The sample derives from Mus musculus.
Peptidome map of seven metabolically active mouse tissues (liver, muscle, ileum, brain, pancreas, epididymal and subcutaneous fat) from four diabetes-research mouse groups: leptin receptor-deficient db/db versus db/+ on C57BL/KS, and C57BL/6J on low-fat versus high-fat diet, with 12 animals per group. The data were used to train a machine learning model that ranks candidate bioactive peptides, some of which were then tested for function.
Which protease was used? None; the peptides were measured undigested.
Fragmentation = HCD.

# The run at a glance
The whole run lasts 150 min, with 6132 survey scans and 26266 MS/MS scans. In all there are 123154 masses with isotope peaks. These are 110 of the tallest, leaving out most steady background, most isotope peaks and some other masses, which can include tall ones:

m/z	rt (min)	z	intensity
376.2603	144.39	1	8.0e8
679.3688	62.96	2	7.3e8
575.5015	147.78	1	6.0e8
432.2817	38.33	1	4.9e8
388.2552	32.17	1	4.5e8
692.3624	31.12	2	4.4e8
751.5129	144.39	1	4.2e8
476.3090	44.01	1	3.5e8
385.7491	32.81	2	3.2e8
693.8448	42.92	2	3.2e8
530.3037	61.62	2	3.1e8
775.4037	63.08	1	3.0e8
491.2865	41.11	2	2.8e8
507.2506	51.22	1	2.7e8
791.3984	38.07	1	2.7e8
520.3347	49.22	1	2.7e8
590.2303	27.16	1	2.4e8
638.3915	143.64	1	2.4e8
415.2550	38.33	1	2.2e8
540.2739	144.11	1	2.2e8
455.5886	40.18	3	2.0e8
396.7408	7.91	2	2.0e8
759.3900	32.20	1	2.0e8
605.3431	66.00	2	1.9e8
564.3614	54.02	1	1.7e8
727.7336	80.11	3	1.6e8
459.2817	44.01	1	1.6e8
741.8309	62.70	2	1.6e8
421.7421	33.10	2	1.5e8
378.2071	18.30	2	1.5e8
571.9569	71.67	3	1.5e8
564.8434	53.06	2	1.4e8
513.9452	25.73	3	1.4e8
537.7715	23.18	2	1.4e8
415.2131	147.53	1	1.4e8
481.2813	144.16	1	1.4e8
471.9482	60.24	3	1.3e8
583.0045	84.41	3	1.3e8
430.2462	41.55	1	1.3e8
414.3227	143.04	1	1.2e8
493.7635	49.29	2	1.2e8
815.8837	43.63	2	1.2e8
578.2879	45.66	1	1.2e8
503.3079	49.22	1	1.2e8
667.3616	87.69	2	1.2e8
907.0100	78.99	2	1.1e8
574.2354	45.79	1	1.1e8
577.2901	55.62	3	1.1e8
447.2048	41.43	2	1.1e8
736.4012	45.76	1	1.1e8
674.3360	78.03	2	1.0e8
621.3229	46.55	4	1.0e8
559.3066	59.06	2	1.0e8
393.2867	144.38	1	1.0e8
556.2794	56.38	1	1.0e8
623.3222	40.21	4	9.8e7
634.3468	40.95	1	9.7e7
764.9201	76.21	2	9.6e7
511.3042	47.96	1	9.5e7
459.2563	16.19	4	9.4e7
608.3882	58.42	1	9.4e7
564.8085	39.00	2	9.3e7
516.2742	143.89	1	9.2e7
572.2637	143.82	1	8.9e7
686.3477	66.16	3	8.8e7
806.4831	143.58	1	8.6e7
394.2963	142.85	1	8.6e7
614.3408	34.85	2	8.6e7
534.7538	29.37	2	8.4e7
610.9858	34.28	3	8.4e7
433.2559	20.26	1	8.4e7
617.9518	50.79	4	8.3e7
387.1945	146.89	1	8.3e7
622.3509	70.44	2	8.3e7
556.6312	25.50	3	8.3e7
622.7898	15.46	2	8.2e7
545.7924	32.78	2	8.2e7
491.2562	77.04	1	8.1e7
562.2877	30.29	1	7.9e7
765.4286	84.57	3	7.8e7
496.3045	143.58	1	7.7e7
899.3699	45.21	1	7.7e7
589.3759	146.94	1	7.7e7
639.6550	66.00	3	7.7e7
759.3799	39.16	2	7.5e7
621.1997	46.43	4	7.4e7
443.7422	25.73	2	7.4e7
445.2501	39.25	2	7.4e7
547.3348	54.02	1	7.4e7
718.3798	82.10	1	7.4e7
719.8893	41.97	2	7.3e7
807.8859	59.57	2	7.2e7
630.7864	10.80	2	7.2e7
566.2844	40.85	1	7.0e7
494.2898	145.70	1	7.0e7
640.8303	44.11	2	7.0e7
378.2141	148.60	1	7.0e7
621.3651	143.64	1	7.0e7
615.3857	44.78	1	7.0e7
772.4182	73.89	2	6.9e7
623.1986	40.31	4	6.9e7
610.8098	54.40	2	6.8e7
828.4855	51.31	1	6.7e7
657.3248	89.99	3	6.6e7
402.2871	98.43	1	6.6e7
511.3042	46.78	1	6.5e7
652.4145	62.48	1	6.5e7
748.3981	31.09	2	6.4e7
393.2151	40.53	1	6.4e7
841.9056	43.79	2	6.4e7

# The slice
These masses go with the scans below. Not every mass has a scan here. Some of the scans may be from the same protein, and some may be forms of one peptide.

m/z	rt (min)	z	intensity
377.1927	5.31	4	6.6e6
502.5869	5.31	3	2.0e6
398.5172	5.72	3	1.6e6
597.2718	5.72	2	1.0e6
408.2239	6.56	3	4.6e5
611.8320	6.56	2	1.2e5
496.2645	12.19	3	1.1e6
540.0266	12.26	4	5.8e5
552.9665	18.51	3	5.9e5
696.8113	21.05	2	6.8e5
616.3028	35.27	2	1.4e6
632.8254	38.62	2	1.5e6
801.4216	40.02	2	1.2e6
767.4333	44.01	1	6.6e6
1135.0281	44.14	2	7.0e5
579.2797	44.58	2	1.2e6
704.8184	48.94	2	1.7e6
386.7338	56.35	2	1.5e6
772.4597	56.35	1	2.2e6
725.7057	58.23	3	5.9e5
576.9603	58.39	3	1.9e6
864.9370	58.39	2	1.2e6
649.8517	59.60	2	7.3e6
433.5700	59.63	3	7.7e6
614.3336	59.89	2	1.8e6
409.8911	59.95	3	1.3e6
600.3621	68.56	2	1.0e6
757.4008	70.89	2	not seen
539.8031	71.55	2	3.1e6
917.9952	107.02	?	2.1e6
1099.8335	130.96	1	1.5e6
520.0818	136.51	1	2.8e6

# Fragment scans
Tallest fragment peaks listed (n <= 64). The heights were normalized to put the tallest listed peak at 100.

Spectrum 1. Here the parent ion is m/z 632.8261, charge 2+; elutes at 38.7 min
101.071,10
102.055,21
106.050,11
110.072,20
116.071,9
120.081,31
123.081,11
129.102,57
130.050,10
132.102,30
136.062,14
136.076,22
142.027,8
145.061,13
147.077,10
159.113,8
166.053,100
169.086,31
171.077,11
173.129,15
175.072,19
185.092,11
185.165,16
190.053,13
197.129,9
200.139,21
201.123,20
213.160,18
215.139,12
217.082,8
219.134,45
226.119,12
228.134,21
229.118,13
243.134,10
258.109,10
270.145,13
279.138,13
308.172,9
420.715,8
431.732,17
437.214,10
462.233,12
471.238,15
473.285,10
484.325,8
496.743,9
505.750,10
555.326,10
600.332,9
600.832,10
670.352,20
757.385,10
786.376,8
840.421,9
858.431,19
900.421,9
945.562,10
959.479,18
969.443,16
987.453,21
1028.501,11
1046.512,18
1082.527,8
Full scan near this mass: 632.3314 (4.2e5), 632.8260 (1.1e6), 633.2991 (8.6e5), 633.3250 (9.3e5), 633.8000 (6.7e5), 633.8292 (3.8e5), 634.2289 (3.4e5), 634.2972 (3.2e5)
What each peak is: 132.102 y1, 219.134 y2, 555.326 b5, 670.352 b6, 757.385 b7, 858.431 b8, 959.479 b9, 1046.512 b10, 201.123 y2-18, 840.421 b8-18, 420.715 b8-18^2, 471.238 b9-18^2, 1028.501 b10-18, 102.055 Imm-E
Possible peptides:
1. GREVLDSTTSSL (confidence 99%)
Source protein: Metabotropic glutamate receptor 3 (Grm3, Q9QYS2)

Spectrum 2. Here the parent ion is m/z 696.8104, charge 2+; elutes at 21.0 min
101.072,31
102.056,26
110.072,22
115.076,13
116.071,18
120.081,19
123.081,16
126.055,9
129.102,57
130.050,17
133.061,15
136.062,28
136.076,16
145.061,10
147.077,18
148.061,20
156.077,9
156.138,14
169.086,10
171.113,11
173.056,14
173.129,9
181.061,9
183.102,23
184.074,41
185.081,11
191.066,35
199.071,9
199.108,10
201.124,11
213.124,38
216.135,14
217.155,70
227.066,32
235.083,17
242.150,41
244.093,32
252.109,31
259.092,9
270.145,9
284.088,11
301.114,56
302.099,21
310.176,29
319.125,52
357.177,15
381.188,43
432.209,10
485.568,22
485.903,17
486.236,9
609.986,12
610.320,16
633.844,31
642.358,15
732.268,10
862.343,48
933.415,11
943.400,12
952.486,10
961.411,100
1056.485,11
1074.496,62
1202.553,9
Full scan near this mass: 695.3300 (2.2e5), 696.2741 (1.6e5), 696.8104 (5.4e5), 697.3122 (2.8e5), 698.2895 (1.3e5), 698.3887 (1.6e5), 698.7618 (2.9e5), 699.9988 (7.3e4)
What each peak is: 191.066 y2, 319.125 y3, 432.209 y4, 862.343 b8, 961.411 b9, 1074.496 b10, 1202.553 b11, 173.056 y2-18, 301.114 y3-18, 302.099 y3-17, 213.124 b2-17, 270.145 b3-17, 943.400 b9-18, 1056.485 b10-18, 933.415 a9, 357.177 int IQD, 101.072 Imm-Q, 102.056 Imm-E
Possible peptides:
1. TKGDSDEEVIQDG (confidence 90%)
Source protein: Iron-sulfur cluster assembly 1 homolog, mitochondrial (Isca1, Q9D924)

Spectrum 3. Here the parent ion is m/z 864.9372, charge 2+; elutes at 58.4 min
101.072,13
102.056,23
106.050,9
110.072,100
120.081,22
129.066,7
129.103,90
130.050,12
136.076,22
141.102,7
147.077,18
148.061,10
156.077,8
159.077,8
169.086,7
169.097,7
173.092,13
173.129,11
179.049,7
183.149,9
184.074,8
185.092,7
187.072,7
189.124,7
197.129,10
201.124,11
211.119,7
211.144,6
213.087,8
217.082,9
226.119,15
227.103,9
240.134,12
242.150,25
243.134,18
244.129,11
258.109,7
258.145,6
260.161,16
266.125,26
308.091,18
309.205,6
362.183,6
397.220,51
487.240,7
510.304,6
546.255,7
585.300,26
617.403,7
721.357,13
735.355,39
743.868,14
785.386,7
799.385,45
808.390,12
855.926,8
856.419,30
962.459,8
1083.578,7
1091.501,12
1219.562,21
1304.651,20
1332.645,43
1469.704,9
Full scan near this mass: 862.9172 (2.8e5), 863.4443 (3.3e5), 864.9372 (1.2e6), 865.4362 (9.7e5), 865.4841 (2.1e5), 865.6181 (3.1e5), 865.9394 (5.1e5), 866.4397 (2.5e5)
What each peak is: 260.161 y2, 397.220 y3, 510.304 y4, 585.300 b5, 962.459 b8, 1091.501 b9, 546.255 b9^2, 1219.562 b10, 1332.645 b11, 1469.704 b12, 735.355 b12^2, 799.385 b13^2, 242.150 y2-18, 243.134 y2-17, 211.119 b2-17, 1304.651 a11, 855.926 precursor-18^2, 856.419 precursor-17^2, 258.109 int EQ, 266.125 int HQ, 101.072 Imm-Q, 102.056 Imm-E, 110.072 Imm-H, 120.081 Imm-F
Possible peptides:
1. ARELDFTEEQIHQI (confidence 99%)
Source protein: Ankyrin-2 (Ank2, Q8C8R3)

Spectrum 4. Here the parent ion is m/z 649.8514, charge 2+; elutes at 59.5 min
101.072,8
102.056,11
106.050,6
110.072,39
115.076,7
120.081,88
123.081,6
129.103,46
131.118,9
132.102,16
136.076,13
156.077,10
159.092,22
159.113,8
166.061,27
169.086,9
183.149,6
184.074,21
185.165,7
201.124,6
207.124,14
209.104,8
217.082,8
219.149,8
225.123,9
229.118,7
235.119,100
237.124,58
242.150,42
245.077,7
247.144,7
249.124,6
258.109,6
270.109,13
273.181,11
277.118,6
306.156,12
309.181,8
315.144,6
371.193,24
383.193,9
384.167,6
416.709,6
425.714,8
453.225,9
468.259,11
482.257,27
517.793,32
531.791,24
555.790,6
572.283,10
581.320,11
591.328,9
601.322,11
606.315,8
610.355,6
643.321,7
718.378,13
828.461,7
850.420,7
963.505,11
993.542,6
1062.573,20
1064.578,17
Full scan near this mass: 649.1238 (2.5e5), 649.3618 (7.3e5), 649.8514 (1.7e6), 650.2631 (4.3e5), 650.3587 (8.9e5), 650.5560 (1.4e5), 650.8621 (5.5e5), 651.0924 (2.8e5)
What each peak is: 237.124 y2, 718.378 y7, 993.542 y9, 1064.578 y10, 601.322 y11^2, 235.119 b2, 306.156 b3, 453.225 b4, 581.320 b5, 850.420 b8, 425.714 b8^2, 963.505 b9, 482.257 b9^2, 1062.573 b10, 531.791 b10^2, 828.461 y8-18, 416.709 b8-18^2, 207.124 a2, 201.124 int DL-28, 209.104 int HA, 219.149 int VF-28, 229.118 int DL, 247.144 int VF, 270.109 int PGD, 383.193 int PGDL, 110.072 Imm-H, 120.081 Imm-F
Possible peptides:
1. PHAFKPGDLVFA (confidence 99%)
Source protein: Hepatoma-derived growth factor-related protein 2 (Hdgfl2, Q3UMU9)

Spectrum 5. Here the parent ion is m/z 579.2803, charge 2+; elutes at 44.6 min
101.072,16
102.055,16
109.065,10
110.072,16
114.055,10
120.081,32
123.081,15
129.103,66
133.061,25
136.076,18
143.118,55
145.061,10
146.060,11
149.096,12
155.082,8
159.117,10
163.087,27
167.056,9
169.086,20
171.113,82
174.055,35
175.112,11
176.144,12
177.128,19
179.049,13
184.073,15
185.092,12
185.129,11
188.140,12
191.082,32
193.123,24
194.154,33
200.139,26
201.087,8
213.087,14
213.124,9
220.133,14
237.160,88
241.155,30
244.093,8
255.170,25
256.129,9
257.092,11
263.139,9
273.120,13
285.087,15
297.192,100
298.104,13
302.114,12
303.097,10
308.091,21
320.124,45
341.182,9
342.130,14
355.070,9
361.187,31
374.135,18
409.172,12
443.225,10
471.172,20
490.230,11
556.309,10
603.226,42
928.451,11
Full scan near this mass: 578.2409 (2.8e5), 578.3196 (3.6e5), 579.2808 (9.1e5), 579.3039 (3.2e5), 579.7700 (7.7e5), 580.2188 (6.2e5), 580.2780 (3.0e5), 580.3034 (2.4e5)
What each peak is: none
Possible peptides: unknown

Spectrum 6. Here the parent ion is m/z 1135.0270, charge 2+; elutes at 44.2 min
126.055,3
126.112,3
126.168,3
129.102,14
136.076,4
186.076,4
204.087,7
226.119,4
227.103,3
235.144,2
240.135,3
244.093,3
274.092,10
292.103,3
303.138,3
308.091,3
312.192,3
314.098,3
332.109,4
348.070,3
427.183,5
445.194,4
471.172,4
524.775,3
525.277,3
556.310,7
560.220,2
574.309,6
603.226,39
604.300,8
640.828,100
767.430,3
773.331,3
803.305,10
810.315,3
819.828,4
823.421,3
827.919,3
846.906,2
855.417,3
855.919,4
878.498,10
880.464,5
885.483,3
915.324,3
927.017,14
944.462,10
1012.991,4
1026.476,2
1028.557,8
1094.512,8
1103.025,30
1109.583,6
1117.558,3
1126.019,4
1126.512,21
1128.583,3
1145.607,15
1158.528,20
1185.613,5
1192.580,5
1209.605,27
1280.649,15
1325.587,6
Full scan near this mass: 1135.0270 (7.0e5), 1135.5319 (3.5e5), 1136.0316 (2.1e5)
What each peak is: 944.462 y8, 1209.605 y11, 855.417 y15^2, 1012.991 y18^2, 332.109 b3, 445.194 b4, 560.220 b5, 803.305 b7, 1325.587 b12, 880.464 y8-64, 1145.607 y11-64, 1192.580 y11-17, 823.421 y15-64^2, 846.906 y15-17^2, 314.098 b3-18, 427.183 b4-18, 915.324 b8-17, 1103.025 precursor-64^2, 1126.019 precursor-18^2, 1126.512 precursor-17^2, 855.919 y15^2 M+1
Possible peptides:
1. [Acetyl]-SDSLDNEEKPPAPPLRM[Oxidation]NSN (confidence 90%)
Source protein: Serine/threonine-protein kinase PAK 3 (Pak3, Q61036)

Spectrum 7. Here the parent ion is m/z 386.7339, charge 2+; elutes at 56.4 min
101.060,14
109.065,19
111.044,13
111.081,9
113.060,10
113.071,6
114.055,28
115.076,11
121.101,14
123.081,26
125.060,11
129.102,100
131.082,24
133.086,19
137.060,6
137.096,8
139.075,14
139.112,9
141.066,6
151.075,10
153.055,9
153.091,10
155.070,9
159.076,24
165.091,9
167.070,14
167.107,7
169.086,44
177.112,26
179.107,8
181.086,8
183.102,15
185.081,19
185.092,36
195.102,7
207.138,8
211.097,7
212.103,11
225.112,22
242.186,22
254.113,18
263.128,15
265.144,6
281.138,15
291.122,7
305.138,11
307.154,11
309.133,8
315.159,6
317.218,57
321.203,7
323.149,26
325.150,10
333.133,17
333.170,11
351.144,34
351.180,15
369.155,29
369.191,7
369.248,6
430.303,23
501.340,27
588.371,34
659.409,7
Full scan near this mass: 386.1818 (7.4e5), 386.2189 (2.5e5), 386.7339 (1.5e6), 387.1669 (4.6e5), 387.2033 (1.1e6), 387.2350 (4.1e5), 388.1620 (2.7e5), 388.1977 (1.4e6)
What each peak is: 317.218 y3, 430.303 y4, 501.340 y5, 588.371 y6, 659.409 y7, 114.055 b1, 185.092 b2, 321.203 y7-18^2, 254.113 b3-18, 325.150 b4-18
Possible peptides:
1. [Acetyl]-AASAIKGL (confidence 99%)
Source protein: SRA stem-loop-interacting RNA-binding protein, mitochondrial (Slirp, Q9D8T7)

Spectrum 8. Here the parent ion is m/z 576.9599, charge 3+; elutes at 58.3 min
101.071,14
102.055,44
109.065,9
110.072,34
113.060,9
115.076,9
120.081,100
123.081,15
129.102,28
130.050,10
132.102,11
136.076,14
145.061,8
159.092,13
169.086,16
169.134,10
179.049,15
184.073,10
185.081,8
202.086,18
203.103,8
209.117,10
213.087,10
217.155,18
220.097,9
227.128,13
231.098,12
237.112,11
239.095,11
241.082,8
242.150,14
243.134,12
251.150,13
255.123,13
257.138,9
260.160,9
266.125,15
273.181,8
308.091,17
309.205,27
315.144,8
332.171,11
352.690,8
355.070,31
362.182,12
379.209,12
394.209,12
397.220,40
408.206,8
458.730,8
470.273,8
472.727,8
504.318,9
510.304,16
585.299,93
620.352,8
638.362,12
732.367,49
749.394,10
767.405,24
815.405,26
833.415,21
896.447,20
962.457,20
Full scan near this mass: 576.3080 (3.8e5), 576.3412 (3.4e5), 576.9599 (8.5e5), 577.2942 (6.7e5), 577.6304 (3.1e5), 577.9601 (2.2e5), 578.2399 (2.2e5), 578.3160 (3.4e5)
The same neutral mass as scan 3, in a different charge state and at about the same time. The peaks in common include that scan's b5, b8, y2, y3 and y4.
What each peak is: 132.102 y1, 260.160 y2, 397.220 y3, 510.304 y4, 638.362 y5, 767.405 y6, 896.447 y7, 470.273 b4, 585.299 b5, 732.367 b6, 833.415 b7, 962.457 b8, 242.150 y2-18, 243.134 y2-17, 379.209 y3-18, 749.394 y6-18, 227.128 b4-17^2, 815.405 b7-18, 408.206 b7-18^2, 472.727 b8-18^2, 203.103 int TE-28, 213.087 int TE-18, 231.098 int TE, 251.150 int IH, 266.125 int HQ, 101.071 Imm-Q, 102.055 Imm-E, 110.072 Imm-H, 120.081 Imm-F
Possible peptides:
1. ARELDFTEEQIHQI (confidence 99%)
Source protein: Ankyrin-2 (Ank2, Q8C8R3)

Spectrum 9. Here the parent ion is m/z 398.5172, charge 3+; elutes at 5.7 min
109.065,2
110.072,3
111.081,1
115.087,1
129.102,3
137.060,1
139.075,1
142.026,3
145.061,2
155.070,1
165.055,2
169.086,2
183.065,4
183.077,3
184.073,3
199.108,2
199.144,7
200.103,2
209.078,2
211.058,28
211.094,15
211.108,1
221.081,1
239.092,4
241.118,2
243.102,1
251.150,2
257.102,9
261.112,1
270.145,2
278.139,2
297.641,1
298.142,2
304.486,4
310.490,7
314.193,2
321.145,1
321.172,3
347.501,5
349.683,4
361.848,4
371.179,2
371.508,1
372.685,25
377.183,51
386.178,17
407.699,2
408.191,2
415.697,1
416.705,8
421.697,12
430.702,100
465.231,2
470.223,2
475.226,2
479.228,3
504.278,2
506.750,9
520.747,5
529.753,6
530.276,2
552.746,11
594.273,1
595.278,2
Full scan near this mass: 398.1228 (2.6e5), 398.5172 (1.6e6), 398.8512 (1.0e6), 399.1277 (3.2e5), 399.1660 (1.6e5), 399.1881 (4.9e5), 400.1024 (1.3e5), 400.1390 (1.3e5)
What each peak is: 386.178 b4, 430.702 b9^2, 479.228 b10^2, 552.746 b11^2, 270.145 y3-64, 421.697 b9-18^2, 470.223 b10-18^2, 377.183 precursor-64^3
Possible peptides:
1. GGRDSRSGSPM[Oxidation]A (confidence 90%)
Source protein: Myelin basic protein (Mbp, P04370)

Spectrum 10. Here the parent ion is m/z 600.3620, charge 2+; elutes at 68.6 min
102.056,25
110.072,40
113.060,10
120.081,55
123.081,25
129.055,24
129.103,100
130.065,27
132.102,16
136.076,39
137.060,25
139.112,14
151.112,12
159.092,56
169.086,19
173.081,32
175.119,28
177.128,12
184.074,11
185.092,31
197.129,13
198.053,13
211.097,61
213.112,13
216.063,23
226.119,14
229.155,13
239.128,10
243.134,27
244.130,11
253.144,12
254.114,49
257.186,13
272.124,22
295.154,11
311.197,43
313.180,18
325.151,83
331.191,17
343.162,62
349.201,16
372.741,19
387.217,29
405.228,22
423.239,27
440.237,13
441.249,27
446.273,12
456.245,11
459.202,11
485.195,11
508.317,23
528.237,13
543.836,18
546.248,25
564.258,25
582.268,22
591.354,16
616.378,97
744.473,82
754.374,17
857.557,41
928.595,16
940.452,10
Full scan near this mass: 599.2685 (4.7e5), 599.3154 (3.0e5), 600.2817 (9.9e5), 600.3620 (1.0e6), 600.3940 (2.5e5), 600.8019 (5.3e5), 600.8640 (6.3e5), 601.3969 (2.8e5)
Against scan 7, the neutral mass is about 427.26 Da heavier. The peaks in common include scan 7's b2. Shifted by that mass: scan 7's y3 to 744.473 (y7 here), y4 to 857.557 (y8 here), y5 to 928.595 (y9 here).
What each peak is: 175.119 y1, 446.273 y4, 616.378 y6, 744.473 y7, 372.741 y7^2, 857.557 y8, 928.595 y9, 508.317 y10^2, 543.836 y11^2, 185.092 b2, 272.124 b3, 343.162 b4, 456.245 b5, 254.114 b3-18, 325.151 b4-18, 244.130 a3, 591.354 precursor-18^2
Possible peptides:
1. [Acetyl]-AASAIKGLSALR (confidence 99%)
Source protein: SRA stem-loop-interacting RNA-binding protein, mitochondrial (Slirp, Q9D8T7)

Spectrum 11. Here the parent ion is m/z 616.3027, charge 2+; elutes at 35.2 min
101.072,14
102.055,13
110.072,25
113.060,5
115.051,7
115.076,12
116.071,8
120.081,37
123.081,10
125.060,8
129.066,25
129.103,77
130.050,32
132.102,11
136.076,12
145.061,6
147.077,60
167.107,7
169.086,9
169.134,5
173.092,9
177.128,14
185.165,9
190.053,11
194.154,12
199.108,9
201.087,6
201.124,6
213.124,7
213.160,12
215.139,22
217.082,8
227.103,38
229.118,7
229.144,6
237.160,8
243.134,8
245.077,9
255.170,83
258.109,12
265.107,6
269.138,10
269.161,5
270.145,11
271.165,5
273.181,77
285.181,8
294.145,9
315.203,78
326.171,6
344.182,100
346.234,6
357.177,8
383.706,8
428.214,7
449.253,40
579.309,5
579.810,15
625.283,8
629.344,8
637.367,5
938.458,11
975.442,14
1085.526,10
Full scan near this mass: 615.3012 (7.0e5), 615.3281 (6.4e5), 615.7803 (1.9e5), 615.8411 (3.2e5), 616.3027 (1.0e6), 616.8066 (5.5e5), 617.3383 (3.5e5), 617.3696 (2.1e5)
What each peak is: 147.077 y1, 294.145 y2, 975.442 y9, 129.066 b2, 637.367 b7, 383.706 b8^2, 938.458 b10, 1085.526 b11, 130.050 y1-17, 101.072 a2, 102.055 Imm-E, 120.081 Imm-F
Possible peptides:
1. GAKPPSVEDGFQ (confidence 99%)
Source protein: Neuronal vesicle trafficking-associated protein 2 (Nsg2, P47759)

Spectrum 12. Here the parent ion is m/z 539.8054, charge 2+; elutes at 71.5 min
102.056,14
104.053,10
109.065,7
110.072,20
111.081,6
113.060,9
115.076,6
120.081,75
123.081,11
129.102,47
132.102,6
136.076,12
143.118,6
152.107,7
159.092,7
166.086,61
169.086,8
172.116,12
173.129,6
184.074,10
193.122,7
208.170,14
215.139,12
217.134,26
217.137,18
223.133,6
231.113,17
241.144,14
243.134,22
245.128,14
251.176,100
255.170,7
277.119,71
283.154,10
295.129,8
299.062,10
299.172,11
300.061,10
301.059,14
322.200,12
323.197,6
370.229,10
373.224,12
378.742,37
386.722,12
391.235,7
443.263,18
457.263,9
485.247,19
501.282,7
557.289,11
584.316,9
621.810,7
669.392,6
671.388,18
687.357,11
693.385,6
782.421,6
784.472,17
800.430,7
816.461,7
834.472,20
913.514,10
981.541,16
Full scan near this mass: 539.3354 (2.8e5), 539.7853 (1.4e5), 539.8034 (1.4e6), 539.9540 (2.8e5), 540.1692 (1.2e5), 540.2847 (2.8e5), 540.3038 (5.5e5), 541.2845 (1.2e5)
What each peak is: 166.086 y1, 295.129 y2, 834.472 y7, 981.541 y8, 245.128 b2, 373.224 b3, 501.282 b4, 671.388 b6, 784.472 b7, 913.514 b8, 457.263 b8^2, 277.119 y2-18, 816.461 y7-18, 217.134 a2, 299.172 int QGL, 102.056 Imm-E, 120.081 Imm-F
Possible peptides:
1. PFKQGLLEF (confidence 99%)
Source protein: Glutaredoxin-1 (Glrx, Q9QUH0)

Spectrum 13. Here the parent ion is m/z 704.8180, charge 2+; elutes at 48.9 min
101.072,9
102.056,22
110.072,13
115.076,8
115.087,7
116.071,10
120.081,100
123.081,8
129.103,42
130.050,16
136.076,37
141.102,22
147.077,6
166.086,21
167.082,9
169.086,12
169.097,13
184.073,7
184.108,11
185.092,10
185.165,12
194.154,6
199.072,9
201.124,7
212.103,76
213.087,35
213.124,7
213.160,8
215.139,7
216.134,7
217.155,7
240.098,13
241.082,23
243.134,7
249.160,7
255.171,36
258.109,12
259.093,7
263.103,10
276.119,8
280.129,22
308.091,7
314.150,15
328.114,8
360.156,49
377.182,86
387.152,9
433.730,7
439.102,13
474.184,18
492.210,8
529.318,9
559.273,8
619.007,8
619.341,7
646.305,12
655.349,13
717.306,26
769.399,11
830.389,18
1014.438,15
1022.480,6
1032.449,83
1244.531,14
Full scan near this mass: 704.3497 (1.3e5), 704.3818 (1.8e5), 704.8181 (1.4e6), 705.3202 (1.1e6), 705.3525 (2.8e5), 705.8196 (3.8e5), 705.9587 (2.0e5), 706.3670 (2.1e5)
What each peak is: 166.086 y1, 280.129 y2, 377.182 y3, 492.210 y4, 1022.480 y9, 130.050 b1, 259.093 b2, 387.152 b3, 474.184 b4, 717.306 b6, 830.389 b7, 1032.449 b9, 263.103 y2-17, 360.156 y3-17, 241.082 b2-18, 1014.438 b9-18, 102.056 a1, 184.108 int PN-28, 185.092 int DP-28, 201.124 int LS, 212.103 int PN, 213.087 int DP, 216.134 int SK, 240.098 int EQ-18, 258.109 int EQ, 101.072 Imm-Q, 120.081 Imm-F
Possible peptides:
1. [Acetyl]-SEQSKDLSDPNF (confidence 99%)
Source protein: Necdin (Ndn, P25233)

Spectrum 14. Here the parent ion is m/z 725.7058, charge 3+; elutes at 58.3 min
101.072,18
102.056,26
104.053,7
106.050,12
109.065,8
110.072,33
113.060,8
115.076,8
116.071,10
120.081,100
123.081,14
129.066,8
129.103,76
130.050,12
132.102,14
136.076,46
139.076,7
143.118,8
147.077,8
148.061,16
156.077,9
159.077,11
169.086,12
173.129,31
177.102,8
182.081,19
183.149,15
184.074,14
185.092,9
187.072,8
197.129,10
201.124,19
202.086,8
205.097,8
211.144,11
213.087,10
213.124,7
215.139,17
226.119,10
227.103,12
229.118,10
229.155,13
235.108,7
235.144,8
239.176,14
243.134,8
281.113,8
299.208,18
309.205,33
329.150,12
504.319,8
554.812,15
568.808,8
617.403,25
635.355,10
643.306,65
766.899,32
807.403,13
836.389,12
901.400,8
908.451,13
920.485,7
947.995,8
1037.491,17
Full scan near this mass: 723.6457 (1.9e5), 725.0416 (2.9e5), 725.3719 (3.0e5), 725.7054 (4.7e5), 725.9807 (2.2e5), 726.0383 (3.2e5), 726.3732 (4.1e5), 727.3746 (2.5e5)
What each peak is: none
Possible peptides: not identified

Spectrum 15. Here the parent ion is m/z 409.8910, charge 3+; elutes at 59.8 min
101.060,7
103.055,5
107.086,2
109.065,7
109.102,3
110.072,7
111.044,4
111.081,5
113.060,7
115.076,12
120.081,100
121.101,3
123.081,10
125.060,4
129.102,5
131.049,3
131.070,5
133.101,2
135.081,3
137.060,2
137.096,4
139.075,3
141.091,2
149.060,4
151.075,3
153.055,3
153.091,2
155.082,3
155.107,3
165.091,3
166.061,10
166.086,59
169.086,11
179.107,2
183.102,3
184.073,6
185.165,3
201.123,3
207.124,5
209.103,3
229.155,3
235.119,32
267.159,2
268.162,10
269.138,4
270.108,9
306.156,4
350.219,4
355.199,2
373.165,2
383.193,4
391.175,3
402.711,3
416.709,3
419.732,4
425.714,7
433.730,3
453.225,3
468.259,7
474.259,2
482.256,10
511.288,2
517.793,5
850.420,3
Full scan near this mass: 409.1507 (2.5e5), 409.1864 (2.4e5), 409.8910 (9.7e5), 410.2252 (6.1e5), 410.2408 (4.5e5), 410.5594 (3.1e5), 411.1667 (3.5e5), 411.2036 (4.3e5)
Against scan 4, this peptide measures about 71.04 Da lighter. Recurring here: scan 4's b2, b3, b4, b8, b8^2 and b9^2. Shifted by that mass: scan 4's y2 to 166.086 (y1 here).
What each peak is: 166.086 y1, 235.119 b2, 306.156 b3, 453.225 b4, 850.420 b8, 425.714 b8^2, 482.256 b9^2, 416.709 b8-18^2, 207.124 a2, 155.082 int PG, 209.103 int HA, 270.108 int PGD, 383.193 int PGDL, 110.072 Imm-H, 120.081 Imm-F
Possible peptides:
1. PHAFKPGDLVF (confidence 99%)
Source protein: Hepatoma-derived growth factor-related protein 2 (Hdgfl2, Q3UMU9)

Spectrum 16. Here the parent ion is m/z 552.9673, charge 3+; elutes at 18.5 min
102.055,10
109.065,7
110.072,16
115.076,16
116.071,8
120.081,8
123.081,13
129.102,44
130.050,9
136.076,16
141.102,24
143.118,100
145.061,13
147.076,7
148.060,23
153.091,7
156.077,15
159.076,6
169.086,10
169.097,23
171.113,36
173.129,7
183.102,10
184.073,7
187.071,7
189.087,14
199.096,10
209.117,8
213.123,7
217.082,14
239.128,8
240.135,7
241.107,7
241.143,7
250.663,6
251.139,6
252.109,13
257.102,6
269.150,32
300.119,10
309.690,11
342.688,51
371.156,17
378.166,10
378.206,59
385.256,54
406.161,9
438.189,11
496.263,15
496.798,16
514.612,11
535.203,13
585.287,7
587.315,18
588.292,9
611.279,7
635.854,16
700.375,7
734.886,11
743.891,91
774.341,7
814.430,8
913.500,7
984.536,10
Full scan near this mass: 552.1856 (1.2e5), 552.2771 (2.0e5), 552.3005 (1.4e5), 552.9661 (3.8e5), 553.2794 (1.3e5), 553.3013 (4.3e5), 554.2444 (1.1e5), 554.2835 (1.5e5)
What each peak is: 585.287 y5, 814.430 y7, 913.500 y8, 984.536 y9, 635.854 y12^2, 700.375 y13^2, 743.891 y14^2, 496.263 y14^3, 171.113 b2, 129.102 y1-18, 734.886 y14-18^2, 240.135 b3-18, 143.118 a2, 102.055 Imm-E, 136.076 Imm-Y
Possible peptides:
1. AVSEGTKAVTKYTSSK (confidence 90%)
Source protein: Histone H2B type 1-C/E/G (H2bc4, Q6ZWY9) (or a close relative)

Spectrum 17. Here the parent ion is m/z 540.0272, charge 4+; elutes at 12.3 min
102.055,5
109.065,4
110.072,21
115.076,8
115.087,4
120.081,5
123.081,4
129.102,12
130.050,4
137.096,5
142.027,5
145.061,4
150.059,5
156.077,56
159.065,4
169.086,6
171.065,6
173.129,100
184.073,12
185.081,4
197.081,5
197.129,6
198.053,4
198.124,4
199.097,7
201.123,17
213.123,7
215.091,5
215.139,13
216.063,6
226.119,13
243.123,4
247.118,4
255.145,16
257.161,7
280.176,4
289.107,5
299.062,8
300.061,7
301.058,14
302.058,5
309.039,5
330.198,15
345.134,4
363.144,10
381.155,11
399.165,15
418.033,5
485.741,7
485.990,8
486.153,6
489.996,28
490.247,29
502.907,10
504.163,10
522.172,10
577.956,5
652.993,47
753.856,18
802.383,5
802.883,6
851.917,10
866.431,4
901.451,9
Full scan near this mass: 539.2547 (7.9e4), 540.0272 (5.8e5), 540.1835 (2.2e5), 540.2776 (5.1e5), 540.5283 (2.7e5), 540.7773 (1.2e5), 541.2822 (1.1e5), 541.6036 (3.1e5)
What each peak is: 156.077 y1, 255.145 y2, 802.383 y14^2, 866.431 y15^2, 577.956 y15^3, 652.993 y17^3, 489.996 y17^4, 201.123 b2, 173.129 a2, 102.055 Imm-E, 110.072 Imm-H, 490.247 y17^4 M+1, 802.883 y14^2 M+1
Possible peptides:
1. SLPQKSQHGRTQDENPVVH (confidence 90%)
Source protein: Myelin basic protein (Mbp, P04370)

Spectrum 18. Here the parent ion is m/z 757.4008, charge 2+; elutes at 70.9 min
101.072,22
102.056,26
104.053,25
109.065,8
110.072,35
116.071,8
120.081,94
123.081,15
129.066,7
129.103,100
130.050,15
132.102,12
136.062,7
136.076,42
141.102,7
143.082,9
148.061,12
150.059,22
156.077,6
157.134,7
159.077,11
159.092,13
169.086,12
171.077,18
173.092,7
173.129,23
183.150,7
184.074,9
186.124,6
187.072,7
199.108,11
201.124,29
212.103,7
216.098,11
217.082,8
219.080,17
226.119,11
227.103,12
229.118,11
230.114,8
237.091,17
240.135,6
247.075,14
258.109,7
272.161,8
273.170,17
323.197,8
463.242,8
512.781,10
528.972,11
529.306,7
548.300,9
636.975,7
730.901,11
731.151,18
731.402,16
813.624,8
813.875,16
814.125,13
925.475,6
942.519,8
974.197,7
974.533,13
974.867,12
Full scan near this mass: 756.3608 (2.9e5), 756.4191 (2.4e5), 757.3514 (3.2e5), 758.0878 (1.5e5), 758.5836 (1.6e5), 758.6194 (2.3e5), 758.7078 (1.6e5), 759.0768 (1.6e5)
What each peak is: none
Possible peptides: not identified

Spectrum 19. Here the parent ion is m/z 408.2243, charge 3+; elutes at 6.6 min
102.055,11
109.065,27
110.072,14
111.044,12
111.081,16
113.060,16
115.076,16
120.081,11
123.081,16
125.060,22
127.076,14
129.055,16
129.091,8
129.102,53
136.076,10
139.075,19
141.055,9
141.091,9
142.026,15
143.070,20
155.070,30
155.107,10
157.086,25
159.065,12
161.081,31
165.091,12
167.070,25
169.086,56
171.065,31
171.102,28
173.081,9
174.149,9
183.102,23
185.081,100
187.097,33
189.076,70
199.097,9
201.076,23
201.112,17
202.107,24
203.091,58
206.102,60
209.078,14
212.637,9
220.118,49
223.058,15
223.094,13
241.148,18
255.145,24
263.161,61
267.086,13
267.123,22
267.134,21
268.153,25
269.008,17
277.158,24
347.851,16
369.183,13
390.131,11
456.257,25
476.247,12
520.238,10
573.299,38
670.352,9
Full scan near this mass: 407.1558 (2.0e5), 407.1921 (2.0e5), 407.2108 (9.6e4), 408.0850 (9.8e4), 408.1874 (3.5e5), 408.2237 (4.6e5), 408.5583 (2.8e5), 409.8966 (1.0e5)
What each peak is: 476.247 y5, 573.299 y6, 670.352 y7, 456.257 b4, 277.158 b5^2, 220.118 b4-17^2, 268.153 b5-18^2
Possible peptides:
1. TPRTPPPSQGKG (confidence 90%)
Source protein: Myelin basic protein (Mbp, P04370)

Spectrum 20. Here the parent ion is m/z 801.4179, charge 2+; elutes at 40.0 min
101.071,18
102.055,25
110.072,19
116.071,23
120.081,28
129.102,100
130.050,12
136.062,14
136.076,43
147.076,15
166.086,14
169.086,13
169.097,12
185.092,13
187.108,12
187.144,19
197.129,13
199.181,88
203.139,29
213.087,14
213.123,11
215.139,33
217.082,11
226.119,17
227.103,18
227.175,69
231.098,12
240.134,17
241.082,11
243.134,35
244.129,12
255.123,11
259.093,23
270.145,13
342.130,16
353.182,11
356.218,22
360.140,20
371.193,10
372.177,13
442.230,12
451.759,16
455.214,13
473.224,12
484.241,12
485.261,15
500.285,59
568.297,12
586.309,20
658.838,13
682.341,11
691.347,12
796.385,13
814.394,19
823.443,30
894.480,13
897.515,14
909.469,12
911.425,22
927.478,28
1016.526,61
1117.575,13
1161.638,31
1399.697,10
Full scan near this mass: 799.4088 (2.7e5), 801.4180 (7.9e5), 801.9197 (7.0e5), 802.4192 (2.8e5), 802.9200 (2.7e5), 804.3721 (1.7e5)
What each peak is: 203.139 y2, 1016.526 y9, 1117.575 y10, 227.175 b2, 356.218 b3, 485.261 b4, 586.309 b5, 1399.697 b12, 568.297 b5-18, 691.347 b12-18^2, 199.181 a2, 342.130 int EET-18, 360.140 int EET, 372.177 int LEE, 473.224 int LEET, 484.241 int PEEK, 101.071 Imm-Q, 102.055 Imm-E
Possible peptides:
1. LLEETPEEKQTTIA (confidence 90%)
Source protein: Platelet-activating factor acetylhydrolase IB subunit alpha2 (Pafah1b2, Q61206)

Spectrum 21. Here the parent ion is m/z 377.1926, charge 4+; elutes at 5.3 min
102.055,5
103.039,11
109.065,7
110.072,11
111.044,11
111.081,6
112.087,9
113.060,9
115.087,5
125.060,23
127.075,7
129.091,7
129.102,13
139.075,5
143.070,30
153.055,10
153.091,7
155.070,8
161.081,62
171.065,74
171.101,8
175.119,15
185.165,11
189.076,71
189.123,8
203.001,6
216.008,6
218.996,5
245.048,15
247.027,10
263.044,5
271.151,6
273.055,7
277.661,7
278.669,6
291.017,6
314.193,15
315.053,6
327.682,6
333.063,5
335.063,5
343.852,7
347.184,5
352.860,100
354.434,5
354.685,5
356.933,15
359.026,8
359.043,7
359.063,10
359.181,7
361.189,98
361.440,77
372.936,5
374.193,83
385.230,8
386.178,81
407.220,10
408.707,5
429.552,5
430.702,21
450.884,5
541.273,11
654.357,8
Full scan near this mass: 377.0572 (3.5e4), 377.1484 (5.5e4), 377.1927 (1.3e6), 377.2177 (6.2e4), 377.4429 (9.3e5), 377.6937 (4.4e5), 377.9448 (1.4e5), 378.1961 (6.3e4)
What each peak is: 175.119 y1, 374.193 y10^3, 271.151 b3, 386.178 b4, 430.702 b9^2, 314.193 y2-17, 385.230 y3-17, 127.075 b3-18^2, 361.189 precursor-64^4, 372.936 precursor-17^4, 112.087 Imm-R-17, 361.440 precursor-64^4 M+1
Possible peptides:
1. GGRDSRSGSPM[Oxidation]ARR (confidence 90%)
Source protein: Myelin basic protein (Mbp, P04370)

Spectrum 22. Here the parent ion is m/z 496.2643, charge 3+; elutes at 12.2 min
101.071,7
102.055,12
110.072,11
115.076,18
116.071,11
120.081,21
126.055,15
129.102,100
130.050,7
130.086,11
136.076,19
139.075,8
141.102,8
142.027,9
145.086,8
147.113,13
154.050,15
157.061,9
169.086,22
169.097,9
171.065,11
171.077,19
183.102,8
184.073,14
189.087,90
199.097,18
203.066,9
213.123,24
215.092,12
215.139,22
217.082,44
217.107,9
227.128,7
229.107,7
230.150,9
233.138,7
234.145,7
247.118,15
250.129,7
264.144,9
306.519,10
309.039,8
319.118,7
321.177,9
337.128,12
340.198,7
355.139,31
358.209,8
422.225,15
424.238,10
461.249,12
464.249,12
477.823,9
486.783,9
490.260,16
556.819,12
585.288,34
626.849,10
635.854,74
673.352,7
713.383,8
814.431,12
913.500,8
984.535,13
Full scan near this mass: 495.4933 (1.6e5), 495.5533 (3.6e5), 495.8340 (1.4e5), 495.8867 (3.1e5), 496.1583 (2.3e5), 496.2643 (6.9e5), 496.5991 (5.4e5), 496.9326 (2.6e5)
Relative to scan 16, this peptide measures about 170.11 Da lighter. Recurring here: scan 16's y5, y7, y8, y9 and y12^2.
What each peak is: 147.113 y1, 234.145 y2, 321.177 y3, 422.225 y4, 585.288 y5, 713.383 y6, 814.431 y7, 913.500 y8, 984.535 y9, 556.819 y10^2, 635.854 y12^2, 424.238 y12^3, 217.082 b2, 673.352 b7, 129.102 y1-18, 130.086 y1-17, 626.849 y12-18^2, 189.087 a2, 490.260 precursor-18^3, 358.209 int GTKA, 102.055 Imm-E, 136.076 Imm-Y
Possible peptides:
1. SEGTKAVTKYTSSK (confidence 99%)
Source protein: Histone H2B type 1-C/E/G (H2bc4, Q6ZWY9) (or a close relative)

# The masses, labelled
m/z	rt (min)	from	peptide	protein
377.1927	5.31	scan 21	GGRDSRSGSPM[Oxidation]ARR	Mbp
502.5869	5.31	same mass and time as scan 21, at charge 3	GGRDSRSGSPM[Oxidation]ARR	Mbp
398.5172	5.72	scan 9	GGRDSRSGSPM[Oxidation]A	Mbp
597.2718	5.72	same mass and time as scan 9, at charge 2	GGRDSRSGSPM[Oxidation]A	Mbp
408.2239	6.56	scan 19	TPRTPPPSQGKG	Mbp
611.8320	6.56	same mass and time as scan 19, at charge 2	TPRTPPPSQGKG	Mbp
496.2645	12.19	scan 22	SEGTKAVTKYTSSK	H2bc4 (or a close relative)
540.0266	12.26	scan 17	SLPQKSQHGRTQDENPVVH	Mbp
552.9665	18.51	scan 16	AVSEGTKAVTKYTSSK	H2bc4 (or a close relative)
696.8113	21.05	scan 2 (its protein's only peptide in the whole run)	TKGDSDEEVIQDG	Isca1 (rests on one peptide)
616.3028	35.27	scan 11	GAKPPSVEDGFQ	Nsg2
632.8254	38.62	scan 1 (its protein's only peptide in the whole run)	GREVLDSTTSSL	Grm3 (rests on one peptide)
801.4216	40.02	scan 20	LLEETPEEKQTTIA	Pafah1b2
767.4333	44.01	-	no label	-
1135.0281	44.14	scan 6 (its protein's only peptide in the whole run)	[Acetyl]-SDSLDNEEKPPAPPLRM[Oxidation]NSN	Pak3 (rests on one peptide)
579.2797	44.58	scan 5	no label	-
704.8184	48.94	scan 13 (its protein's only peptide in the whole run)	[Acetyl]-SEQSKDLSDPNF	Ndn (rests on one peptide)
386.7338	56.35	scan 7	[Acetyl]-AASAIKGL	Slirp
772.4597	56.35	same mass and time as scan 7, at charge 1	[Acetyl]-AASAIKGL	Slirp
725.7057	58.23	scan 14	no label	-
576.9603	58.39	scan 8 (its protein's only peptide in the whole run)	ARELDFTEEQIHQI	Ank2 (rests on one peptide)
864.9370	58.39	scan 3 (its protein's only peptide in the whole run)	ARELDFTEEQIHQI	Ank2 (rests on one peptide)
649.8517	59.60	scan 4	PHAFKPGDLVFA	Hdgfl2
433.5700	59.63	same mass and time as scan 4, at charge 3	PHAFKPGDLVFA	Hdgfl2
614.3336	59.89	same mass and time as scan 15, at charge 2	PHAFKPGDLVF	Hdgfl2
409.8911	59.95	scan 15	PHAFKPGDLVF	Hdgfl2
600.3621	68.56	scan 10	[Acetyl]-AASAIKGLSALR	Slirp
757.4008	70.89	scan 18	no label	-
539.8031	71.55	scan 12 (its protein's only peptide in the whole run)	PFKQGLLEF	Glrx (rests on one peptide)
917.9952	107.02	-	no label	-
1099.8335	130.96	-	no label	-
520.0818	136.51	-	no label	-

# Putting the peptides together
- Scans 4 and 15: 2 peptides of Hepatoma-derived growth factor-related protein 2 (Hdgfl2, Q3UMU9). These scans cover residues 2-13 of its 669 residues.
- Scans 7 and 10: 2 peptides of SRA stem-loop-interacting RNA-binding protein, mitochondrial (Slirp, Q9D8T7). These scans cover residues 2-13 of its 112 residues.
- Scans 9, 17, 19 and 21: 4 peptides of Myelin basic protein (Mbp, P04370). These scans cover residues 201-219 and 226-250 of its 250 residues.
- Scans 16 and 22: 2 peptides of Histone H2B type 1-C/E/G (H2bc4, Q6ZWY9). These scans cover residues 111-126 of its 126 residues. Each could also come from a close relative.